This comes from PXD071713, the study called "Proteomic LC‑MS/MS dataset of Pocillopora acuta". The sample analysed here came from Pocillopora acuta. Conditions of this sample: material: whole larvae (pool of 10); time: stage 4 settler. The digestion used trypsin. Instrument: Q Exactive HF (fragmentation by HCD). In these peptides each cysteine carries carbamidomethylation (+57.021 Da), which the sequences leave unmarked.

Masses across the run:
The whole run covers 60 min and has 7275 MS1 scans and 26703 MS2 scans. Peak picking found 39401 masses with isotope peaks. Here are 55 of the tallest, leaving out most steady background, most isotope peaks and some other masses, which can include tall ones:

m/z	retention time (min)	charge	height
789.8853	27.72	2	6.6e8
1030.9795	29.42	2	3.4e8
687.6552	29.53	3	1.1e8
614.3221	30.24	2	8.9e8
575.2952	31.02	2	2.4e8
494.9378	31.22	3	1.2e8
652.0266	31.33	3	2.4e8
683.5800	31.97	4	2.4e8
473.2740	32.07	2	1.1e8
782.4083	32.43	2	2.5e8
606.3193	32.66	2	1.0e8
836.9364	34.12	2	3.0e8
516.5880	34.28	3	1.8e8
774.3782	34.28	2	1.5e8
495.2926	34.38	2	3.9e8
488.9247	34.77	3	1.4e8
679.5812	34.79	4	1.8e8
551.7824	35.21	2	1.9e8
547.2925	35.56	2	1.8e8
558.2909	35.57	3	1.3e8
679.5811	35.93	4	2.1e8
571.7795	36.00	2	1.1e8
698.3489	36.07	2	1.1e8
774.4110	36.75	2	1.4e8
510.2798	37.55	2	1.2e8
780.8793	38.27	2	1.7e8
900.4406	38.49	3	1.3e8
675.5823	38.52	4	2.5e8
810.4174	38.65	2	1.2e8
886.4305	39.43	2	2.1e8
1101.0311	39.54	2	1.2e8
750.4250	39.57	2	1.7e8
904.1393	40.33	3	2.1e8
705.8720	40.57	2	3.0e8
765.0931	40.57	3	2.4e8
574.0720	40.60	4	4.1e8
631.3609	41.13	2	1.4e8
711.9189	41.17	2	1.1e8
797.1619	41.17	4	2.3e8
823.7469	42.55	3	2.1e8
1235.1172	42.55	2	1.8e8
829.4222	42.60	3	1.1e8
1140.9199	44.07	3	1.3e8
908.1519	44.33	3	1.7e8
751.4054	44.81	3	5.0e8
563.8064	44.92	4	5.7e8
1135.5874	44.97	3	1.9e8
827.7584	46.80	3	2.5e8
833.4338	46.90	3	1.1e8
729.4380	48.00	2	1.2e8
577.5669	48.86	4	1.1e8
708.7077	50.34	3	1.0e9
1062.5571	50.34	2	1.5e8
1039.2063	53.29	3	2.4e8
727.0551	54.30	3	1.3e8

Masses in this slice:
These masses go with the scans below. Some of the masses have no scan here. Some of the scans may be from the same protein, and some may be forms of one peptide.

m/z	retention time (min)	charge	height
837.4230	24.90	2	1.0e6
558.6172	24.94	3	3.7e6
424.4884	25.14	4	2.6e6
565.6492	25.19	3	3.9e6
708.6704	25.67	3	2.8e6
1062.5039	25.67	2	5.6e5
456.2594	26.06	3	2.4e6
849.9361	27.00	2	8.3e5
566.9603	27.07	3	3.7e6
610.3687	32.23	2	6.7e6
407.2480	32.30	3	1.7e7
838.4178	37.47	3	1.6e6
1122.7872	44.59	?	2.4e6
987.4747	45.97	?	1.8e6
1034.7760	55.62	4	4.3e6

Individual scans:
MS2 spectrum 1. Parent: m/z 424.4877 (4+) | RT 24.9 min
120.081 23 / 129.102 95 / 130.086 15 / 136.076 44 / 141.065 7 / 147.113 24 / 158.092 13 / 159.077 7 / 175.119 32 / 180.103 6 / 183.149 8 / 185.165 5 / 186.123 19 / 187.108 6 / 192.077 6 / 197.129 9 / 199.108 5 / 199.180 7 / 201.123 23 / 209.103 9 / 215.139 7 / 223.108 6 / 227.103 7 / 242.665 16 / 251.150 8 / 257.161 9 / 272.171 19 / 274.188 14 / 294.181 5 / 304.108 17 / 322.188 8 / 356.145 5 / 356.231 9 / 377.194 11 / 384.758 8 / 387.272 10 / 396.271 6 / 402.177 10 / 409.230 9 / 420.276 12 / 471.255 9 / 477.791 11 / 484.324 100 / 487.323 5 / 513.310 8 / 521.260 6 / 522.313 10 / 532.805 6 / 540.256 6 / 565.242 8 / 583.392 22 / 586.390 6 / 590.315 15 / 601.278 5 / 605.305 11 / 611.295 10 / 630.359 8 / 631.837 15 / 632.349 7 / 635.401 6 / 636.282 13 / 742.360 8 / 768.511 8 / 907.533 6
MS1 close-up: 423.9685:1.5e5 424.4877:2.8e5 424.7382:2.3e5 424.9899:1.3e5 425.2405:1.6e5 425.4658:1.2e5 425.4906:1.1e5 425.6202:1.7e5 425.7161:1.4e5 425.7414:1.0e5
Peptide: NALHYAADAGKVPIVR
Confidence: high
Competing matches: none in contention
From: Uncharacterized protein (pdam_00013787, A0A3M6UFL9, Pocillopora damicornis)
Matched peaks: 136.076 is imm(Y), 158.092 is a2, 175.119 is y1, 242.665 is y4^2+, 257.161 is y2-17, 274.188 is y2, 322.188 is internal ALH, 356.231 is internal AGKV, 384.758 is y7^2+, 387.272 is y3, 420.276 is y8^2+, 477.791 is y9^2+, 484.324 is y4, 513.310 is y10^2+, 583.392 is y5, 630.359 is y12^2+, 768.511 is y7

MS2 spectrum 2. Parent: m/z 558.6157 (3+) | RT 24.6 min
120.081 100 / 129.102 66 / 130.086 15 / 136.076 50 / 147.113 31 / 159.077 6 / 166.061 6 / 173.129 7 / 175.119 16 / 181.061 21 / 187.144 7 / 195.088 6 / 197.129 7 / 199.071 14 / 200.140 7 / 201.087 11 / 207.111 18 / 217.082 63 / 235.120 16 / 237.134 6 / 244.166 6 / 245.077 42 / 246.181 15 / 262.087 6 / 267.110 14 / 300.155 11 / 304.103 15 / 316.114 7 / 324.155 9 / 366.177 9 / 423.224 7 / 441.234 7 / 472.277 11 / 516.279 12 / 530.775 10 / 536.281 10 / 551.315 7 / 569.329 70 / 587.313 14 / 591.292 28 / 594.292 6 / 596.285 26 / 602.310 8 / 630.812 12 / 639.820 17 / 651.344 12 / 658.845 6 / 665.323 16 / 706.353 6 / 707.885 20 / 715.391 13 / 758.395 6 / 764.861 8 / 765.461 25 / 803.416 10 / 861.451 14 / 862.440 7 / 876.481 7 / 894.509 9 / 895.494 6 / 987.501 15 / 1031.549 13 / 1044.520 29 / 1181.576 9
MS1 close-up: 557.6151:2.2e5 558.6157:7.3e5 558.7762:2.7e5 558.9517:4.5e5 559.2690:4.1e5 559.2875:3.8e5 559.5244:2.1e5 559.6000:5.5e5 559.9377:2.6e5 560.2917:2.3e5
Peptide: DEAEVVHEPVPPEVK
Confidence: high
Competing matches: none in contention
From: Uncharacterized protein (pdam_00020651, A0A3M6V5A1, Pocillopora damicornis)
Matched peaks: 129.102 is y1-18, 130.086 is y1-17, 147.113 is y1, 217.082 is a2, 245.077 is b2, 246.181 is y2, 300.155 is internal AEV, 316.114 is b3, 324.155 is internal PPE, 366.177 is internal VHE, 423.224 is internal EPVP, 472.277 is y4, 516.279 is y9^2+, 551.315 is y5-18, 569.329 is y5, 715.391 is y13^2+, 876.481 is y8-18, 1031.549 is y9

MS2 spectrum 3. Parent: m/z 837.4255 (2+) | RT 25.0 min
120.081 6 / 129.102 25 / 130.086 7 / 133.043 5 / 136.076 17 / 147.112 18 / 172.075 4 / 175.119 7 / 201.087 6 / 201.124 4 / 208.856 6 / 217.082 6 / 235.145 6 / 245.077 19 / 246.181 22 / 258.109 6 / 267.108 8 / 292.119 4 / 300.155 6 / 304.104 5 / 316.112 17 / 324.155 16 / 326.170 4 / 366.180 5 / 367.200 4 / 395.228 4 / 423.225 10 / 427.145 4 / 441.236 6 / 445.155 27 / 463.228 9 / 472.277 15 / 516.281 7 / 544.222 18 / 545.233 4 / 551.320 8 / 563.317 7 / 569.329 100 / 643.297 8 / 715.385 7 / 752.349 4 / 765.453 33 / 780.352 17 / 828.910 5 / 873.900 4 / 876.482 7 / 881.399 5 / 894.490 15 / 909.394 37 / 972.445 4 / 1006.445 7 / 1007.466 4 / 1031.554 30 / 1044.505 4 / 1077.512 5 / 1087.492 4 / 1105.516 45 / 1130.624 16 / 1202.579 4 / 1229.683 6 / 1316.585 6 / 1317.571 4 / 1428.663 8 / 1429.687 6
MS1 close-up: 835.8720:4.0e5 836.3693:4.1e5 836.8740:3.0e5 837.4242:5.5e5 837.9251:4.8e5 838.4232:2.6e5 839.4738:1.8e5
The same neutral mass as scan 2, in a different charge state and at about the same time. The peaks in common include that scan's b3, y1, y2, y4, y5, y9, y9^2+ and y13^2+.
Peptide: DEAEVVHEPVPPEVK
Confidence: high
Competing matches: none in contention
From: Uncharacterized protein (pdam_00020651, A0A3M6V5A1, Pocillopora damicornis)
Matched peaks: 129.102 is y1-18, 130.086 is y1-17, 147.112 is y1, 201.087 is internal EA, 217.082 is a2, 245.077 is b2, 246.181 is y2, 267.108 is internal HE, 300.155 is internal AEV, 316.112 is b3, 324.155 is internal PPE, 326.170 is internal EPV, 366.180 is internal VHE, 423.225 is internal EPVP, 427.145 is b4-18, 445.155 is b4, 463.228 is internal VHEP, 472.277 is y4, 516.281 is y9^2+, 544.222 is b5, 551.320 is y5-18, 569.329 is y5, 643.297 is b6, 715.385 is y13^2+, 765.453 is y7, 780.352 is b7, 828.910 is precursor-17^2+, 876.482 is y8-18, 881.399 is a8, 894.490 is y8, 909.394 is b8, 1006.445 is b9, 1031.554 is y9, 1087.492 is b10-18, 1105.516 is b10, 1130.624 is y10, 1202.579 is b11, 1229.683 is y11, 1428.663 is b13

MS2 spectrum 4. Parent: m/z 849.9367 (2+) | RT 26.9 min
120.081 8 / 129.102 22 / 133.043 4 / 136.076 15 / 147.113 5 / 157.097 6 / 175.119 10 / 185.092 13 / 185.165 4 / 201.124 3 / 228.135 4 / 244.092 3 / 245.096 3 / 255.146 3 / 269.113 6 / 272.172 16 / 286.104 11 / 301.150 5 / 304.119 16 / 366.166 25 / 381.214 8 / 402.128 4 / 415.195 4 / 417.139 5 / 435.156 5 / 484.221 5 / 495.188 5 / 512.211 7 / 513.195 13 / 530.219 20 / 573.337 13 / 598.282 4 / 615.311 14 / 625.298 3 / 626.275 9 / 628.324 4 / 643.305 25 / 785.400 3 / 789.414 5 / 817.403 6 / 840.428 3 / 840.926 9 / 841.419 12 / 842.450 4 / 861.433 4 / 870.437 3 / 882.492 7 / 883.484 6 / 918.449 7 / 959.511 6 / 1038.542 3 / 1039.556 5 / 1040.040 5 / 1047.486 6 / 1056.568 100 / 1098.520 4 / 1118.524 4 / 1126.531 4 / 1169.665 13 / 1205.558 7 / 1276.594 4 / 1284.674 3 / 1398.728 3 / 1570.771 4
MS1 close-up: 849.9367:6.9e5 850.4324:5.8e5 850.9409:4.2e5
Peptide: KGDNDIPGLTDTTVPR
Confidence: high
Competing matches: none in contention
From: 40S ribosomal protein S6 (pdam_00000797, A0A3M6TVB7, Pocillopora damicornis)
Matched peaks: 175.119 is y1, 201.124 is internal TV, 255.146 is y2-17, 272.172 is y2, 301.150 is b3, 402.128 is internal GDND, 415.195 is b4, 512.211 is b5-18, 513.195 is b5-17, 530.219 is b5, 573.337 is y5, 615.311 is a6, 625.298 is b6-18, 626.275 is b6-17, 643.305 is b6, 789.414 is y7, 840.926 is precursor-18^2+, 841.419 is precursor-17^2+, 959.511 is y9, 1038.542 is y10-18, 1039.556 is y10-17, 1056.568 is y10, 1126.531 is b11, 1169.665 is y11, 1284.674 is y12, 1398.728 is y13, 1570.771 is y15

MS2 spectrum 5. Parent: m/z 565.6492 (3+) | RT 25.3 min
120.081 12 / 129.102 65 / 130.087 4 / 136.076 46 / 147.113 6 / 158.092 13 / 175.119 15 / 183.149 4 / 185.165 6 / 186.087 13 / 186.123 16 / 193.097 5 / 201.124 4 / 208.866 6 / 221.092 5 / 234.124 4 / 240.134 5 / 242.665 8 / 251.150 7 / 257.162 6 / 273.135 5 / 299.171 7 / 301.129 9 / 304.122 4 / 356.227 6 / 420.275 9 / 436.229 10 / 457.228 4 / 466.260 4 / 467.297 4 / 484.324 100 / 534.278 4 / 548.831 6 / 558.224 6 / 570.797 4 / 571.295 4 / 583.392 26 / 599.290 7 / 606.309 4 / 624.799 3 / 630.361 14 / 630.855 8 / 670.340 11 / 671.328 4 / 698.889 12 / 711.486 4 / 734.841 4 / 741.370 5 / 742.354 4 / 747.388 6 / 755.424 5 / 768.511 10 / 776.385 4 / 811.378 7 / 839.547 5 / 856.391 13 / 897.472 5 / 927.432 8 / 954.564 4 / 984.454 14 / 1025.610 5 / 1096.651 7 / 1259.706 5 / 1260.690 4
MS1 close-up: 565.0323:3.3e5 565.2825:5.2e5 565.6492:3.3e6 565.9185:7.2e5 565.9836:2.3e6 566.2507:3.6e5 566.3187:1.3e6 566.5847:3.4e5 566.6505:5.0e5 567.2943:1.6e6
The same neutral mass as scan 1, at another charge and at about the same time. Recurring here: that scan's y1, y4, y4^2+, y5, y7, y8^2+ and y12^2+.
Peptide: NALHYAADAGKVPIVR
Confidence: high
Competing matches: none in contention
From: Uncharacterized protein (pdam_00013787, A0A3M6UFL9, Pocillopora damicornis)
Matched peaks: 136.076 is imm(Y), 158.092 is a2, 175.119 is y1, 186.087 is b2, 186.123 is internal GK, 242.665 is y4^2+, 251.150 is internal LH, 257.162 is y2-17, 273.135 is internal HY-28, 299.171 is b3, 301.129 is internal HY, 356.227 is internal AGKV, 420.275 is y8^2+, 436.229 is b4, 466.260 is y13^3+, 467.297 is y4-17, 484.324 is y4, 548.831 is y11^2+, 571.295 is a5, 583.392 is y5, 599.290 is b5, 606.309 is b12^2+, 630.361 is y12^2+, 670.340 is b6, 698.889 is y13^2+, 711.486 is y6, 741.370 is b7, 755.424 is y14^2+, 768.511 is y7, 839.547 is y8, 856.391 is b8, 927.432 is b9, 954.564 is y9, 984.454 is b10, 1025.610 is y10, 1096.651 is y11, 1259.706 is y12

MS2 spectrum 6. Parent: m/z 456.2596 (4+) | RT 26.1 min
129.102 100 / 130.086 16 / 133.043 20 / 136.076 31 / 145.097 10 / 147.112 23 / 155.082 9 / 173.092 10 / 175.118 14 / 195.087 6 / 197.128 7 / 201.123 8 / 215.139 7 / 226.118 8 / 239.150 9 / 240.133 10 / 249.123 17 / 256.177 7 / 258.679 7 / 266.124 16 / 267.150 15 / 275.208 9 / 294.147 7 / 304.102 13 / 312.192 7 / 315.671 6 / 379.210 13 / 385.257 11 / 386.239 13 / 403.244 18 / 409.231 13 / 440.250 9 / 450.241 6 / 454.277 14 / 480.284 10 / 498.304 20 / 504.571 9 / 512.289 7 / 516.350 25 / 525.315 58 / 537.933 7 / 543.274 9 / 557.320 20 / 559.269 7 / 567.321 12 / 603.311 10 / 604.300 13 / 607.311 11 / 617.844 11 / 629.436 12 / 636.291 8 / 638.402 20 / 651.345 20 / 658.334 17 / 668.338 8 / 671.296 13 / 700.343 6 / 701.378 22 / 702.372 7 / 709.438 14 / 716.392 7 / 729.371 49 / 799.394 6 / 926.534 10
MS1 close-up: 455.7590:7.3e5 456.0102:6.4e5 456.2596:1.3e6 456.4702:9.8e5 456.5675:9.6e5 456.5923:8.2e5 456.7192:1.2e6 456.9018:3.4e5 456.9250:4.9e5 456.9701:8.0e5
Peptide: KVLTDQLDRLDHQLK
Confidence: low
Competing matches: none in contention
From: Uncharacterized protein (PMEA_00007851, A0AAU9Y3F9, Pocillopora meandrina), if the peptide is right
Matched peaks: 129.102 is y1-18, 130.086 is y1-17, 147.112 is y1, 525.315 is y4, 557.320 is b5

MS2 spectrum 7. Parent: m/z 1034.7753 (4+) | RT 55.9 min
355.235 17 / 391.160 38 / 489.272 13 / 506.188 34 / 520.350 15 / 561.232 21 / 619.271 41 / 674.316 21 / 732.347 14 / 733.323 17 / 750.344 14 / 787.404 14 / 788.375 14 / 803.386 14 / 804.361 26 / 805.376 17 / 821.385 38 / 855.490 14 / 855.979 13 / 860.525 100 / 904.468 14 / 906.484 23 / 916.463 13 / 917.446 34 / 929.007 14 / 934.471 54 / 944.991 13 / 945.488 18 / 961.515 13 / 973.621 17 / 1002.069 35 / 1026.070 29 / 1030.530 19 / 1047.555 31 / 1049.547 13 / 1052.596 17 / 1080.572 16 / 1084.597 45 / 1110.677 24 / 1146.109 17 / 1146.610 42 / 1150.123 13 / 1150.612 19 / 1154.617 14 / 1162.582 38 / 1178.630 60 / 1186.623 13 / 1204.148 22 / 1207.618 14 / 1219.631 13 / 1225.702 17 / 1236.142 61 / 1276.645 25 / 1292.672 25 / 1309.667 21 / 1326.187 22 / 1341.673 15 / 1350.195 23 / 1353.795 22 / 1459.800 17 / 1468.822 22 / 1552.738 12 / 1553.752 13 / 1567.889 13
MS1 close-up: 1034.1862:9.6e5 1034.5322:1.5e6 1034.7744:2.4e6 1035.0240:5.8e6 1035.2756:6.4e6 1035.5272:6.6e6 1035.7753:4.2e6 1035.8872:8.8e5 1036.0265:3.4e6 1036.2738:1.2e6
Peptide: FLLDNM(+15.99)AIIDFQDLDGMTPLM(+15.99)AAVDKDHLPTAAFLLK
Confidence: fairly high
Competing matches: none in contention
From: Uncharacterized protein (pdam_00013787, A0A3M6UFL9, Pocillopora damicornis)
Matched peaks: 391.160 is internal DFQ, 489.272 is b4, 506.188 is internal DFQD, 520.350 is y4, 732.347 is b6-18, 733.323 is b6-17, 750.344 is b6, 803.386 is b7-18, 804.361 is b7-17, 821.385 is b7, 855.490 is y16^2+, 860.525 is y8, 906.484 is a8, 916.463 is b8-18, 917.446 is b8-17, 929.007 is y17^2+, 934.471 is b8, 973.621 is y9, 1030.530 is y28^3+, 1047.555 is b9, 1052.596 is y20-64^2+, 1084.597 is y20^2+, 1110.677 is y10, 1150.123 is y21^2+, 1162.582 is b10, 1178.630 is y22^2+, 1204.148 is y23-64^2+, 1225.702 is y11, 1236.142 is y23^2+, 1292.672 is y24^2+, 1309.667 is b11, 1341.673 is y25-17^2+, 1350.195 is y25^2+, 1353.795 is y12, 1468.822 is y13, 1552.738 is b13, 1553.752 is b13 iso1, 1567.889 is y14

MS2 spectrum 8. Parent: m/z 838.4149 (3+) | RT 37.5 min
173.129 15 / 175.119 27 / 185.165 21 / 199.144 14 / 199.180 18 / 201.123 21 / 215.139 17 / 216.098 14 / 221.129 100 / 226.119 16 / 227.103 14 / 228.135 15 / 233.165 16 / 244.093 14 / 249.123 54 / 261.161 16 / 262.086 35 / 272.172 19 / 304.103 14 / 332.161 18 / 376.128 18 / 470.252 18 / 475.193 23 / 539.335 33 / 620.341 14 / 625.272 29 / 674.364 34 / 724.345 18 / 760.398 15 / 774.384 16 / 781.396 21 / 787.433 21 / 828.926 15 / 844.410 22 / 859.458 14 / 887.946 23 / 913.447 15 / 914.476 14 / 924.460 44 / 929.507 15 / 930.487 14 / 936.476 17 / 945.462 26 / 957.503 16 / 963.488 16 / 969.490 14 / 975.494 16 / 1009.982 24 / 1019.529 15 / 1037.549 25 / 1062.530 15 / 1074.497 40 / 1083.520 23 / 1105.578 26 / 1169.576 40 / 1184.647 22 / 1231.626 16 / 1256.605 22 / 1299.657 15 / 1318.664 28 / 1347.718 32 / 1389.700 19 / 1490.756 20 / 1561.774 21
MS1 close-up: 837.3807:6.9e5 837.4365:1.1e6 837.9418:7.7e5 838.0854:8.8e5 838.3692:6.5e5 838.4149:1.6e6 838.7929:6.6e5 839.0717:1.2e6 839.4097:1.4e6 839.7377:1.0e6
Peptide: TCNVLVALEQQSPDIAM(+15.99)GVHTGR isolated at M+1
Confidence: fairly high
Competing matches: none in contention
From: S-adenosylmethionine synthase (PMEA_00007449, A0AAU9WM91, Pocillopora meandrina)
Matched peaks: 175.119 is y1, 262.086 is b2, 376.128 is b3, 470.252 is y4, 475.193 is b4, 844.410 is y8, 913.447 is y17^2+, 957.503 is y9, 1019.529 is y19^2+, 1105.578 is y11-64, 1169.576 is y11, 1256.605 is y12

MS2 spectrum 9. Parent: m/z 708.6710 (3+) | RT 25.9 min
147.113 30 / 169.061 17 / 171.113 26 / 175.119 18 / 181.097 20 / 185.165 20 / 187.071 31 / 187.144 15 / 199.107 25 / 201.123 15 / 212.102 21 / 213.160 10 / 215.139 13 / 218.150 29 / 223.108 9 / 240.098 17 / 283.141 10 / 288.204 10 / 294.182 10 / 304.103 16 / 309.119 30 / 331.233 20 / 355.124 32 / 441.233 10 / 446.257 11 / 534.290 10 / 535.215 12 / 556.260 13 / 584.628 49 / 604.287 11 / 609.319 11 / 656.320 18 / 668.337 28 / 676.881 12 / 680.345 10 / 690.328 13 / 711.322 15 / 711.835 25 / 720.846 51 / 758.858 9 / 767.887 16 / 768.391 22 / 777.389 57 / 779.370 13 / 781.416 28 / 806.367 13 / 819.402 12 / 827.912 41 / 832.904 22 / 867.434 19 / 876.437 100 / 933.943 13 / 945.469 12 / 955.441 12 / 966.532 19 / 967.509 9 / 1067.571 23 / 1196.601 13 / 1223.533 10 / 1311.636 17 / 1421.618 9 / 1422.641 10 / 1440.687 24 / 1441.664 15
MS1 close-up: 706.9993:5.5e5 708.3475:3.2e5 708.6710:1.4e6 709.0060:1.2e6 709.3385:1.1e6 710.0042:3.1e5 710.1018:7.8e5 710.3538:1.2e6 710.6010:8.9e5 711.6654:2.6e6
Peptide: EGADPTIEDETGKTAYDIAK
Confidence: high
Competing matches: none in contention
From: Uncharacterized protein (pdam_00013787, A0A3M6UFL9, Pocillopora damicornis)
Matched peaks: 147.113 is y1, 169.061 is b2-18, 171.113 is internal PT-28, 181.097 is internal PT-18, 187.071 is b2, 187.144 is internal TI-28, 199.107 is internal PT, 201.123 is y2-17, 215.139 is internal TI, 218.150 is y2, 240.098 is b3-18, 331.233 is y3, 355.124 is b4-18, 441.233 is internal PTIE, 446.257 is y4, 534.290 is y10^2+, 556.260 is internal PTIED, 609.319 is y5, 656.320 is y12^2+, 711.835 is y13-18^2+, 720.846 is y13^2+, 777.389 is y14^2+, 781.416 is y7, 819.402 is y15-17^2+, 827.912 is y15^2+, 867.434 is y16-18^2+, 876.437 is y16^2+, 933.943 is y17^2+, 966.532 is y9, 1067.571 is y10, 1196.601 is y11, 1311.636 is y12, 1440.687 is y13

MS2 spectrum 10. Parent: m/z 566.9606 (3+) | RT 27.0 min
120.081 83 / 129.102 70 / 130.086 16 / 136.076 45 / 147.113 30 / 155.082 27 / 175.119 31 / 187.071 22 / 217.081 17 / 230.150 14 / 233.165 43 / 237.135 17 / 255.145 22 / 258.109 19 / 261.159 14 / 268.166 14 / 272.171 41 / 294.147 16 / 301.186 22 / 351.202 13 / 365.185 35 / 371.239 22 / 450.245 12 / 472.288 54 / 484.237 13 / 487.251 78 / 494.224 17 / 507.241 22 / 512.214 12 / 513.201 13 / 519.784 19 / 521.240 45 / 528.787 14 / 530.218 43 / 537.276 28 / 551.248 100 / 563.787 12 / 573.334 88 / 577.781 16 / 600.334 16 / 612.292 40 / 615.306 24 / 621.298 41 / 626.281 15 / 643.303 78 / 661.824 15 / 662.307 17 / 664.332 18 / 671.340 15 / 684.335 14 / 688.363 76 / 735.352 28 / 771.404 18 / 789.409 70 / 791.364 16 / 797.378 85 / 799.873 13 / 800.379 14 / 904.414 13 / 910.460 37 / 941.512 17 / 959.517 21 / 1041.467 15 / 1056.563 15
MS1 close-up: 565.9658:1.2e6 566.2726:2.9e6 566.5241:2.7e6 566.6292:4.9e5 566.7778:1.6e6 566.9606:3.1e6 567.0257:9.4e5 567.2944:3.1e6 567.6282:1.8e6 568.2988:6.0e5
Same neutral mass as scan 4, in a different charge state and at about the same time. Shared peaks include that scan's b5, b6, y1, y2, y5, y7, y9 and y10.
Peptide: KGDNDIPGLTDTTVPR
Confidence: high
Competing matches: none in contention
From: 40S ribosomal protein S6 (pdam_00000797, A0A3M6TVB7, Pocillopora damicornis)
Matched peaks: 155.082 is internal PG, 175.119 is y1, 217.081 is internal TD, 255.145 is y2-17, 268.166 is internal IPG, 272.171 is y2, 371.239 is y3, 472.288 is y4, 484.237 is internal PGLTD, 512.214 is b5-18, 519.784 is y10-18^2+, 528.787 is y10^2+, 530.218 is b5, 573.334 is y5, 615.306 is a6, 626.281 is b6-17, 643.303 is b6, 671.340 is y6-17, 688.363 is y6, 771.404 is y7-18, 789.409 is y7, 797.378 is b8, 910.460 is b9, 941.512 is y9-18, 959.517 is y9, 1056.563 is y10

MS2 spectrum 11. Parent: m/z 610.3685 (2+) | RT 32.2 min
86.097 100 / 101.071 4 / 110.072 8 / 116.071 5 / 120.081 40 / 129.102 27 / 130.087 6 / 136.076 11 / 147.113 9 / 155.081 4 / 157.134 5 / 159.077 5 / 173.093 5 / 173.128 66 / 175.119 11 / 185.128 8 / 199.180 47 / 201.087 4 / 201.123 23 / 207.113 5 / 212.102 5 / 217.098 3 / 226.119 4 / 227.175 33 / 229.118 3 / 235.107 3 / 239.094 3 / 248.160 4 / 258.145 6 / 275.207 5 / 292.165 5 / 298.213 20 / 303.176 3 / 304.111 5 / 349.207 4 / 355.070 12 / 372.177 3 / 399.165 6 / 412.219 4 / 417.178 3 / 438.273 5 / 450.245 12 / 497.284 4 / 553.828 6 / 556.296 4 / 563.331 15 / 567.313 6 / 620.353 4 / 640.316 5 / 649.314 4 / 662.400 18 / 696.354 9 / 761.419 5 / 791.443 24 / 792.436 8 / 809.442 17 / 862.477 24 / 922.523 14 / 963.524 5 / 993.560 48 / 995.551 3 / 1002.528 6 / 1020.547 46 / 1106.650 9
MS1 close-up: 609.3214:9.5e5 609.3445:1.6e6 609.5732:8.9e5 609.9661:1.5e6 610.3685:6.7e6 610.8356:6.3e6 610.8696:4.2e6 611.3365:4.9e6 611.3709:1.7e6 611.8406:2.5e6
Peptide: ILALLEEYKK
Confidence: high
Competing matches: none in contention
From: Uncharacterized protein (pdam_00013787, A0A3M6UFL9, Pocillopora damicornis)
Matched peaks: 86.097 is imm(L/I), 129.102 is y1-18, 130.087 is y1-17, 136.076 is imm(Y), 147.113 is y1, 157.134 is internal LA-28, 185.128 is internal LA, 199.180 is a2, 227.175 is b2, 275.207 is y2, 292.165 is internal YK, 298.213 is b3, 372.177 is internal LEE, 438.273 is y3, 497.284 is y8^2+, 553.828 is y9^2+, 567.313 is y4, 696.354 is y5, 809.442 is y6, 922.523 is y7, 993.560 is y8, 1106.650 is y9
Probable co-eluting peptide: SLGTAEVIFQR, 2+, precursor 610.84. Ions: 175.119 is y1, 201.123 is b2, 258.145 is b3, 303.176 is y2, 450.245 is y3, 563.331 is y4, 662.400 is y5, 791.443 is y6, 862.477 is y7, 963.524 is y8, 1020.547 is y9

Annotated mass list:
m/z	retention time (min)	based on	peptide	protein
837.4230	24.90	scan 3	DEAEVVHEPVPPEVK	Uncharacterized protein (A0A3M6V5A1)
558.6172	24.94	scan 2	DEAEVVHEPVPPEVK	Uncharacterized protein (A0A3M6V5A1)
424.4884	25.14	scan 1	NALHYAADAGKVPIVR	Uncharacterized protein (A0A3M6UFL9)
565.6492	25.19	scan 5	NALHYAADAGKVPIVR	Uncharacterized protein (A0A3M6UFL9)
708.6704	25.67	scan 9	EGADPTIEDETGKTAYDIAK	Uncharacterized protein (A0A3M6UFL9)
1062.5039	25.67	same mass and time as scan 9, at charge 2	EGADPTIEDETGKTAYDIAK	Uncharacterized protein (A0A3M6UFL9)
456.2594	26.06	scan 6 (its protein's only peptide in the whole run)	KVLTDQLDRLDHQLK (uncertain)	Uncharacterized protein (A0AAU9Y3F9), if the peptide is right (rests on one peptide)
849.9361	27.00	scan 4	KGDNDIPGLTDTTVPR	40S ribosomal protein S6 (A0A3M6TVB7)
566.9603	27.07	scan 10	KGDNDIPGLTDTTVPR	40S ribosomal protein S6 (A0A3M6TVB7)
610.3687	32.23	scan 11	ILALLEEYKK	Uncharacterized protein (A0A3M6UFL9)
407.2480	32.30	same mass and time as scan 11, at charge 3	ILALLEEYKK	Uncharacterized protein (A0A3M6UFL9)
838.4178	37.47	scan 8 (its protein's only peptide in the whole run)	TCNVLVALEQQSPDIAM(+15.99)GVHTGR isolated at M+1	S-adenosylmethionine synthase (A0AAU9WM91) (rests on one peptide)
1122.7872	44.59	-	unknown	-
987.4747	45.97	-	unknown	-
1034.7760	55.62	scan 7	FLLDNM(+15.99)AIIDFQDLDGMTPLM(+15.99)AAVDKDHLPTAAFLLK	Uncharacterized protein (A0A3M6UFL9)

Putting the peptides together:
- Scans 1, 5, 7, 9 and 11: 4 peptides of Uncharacterized protein (pdam_00013787, A0A3M6UFL9, Pocillopora damicornis). These scans cover residues 39-111 and 118-127 of its 127 residues.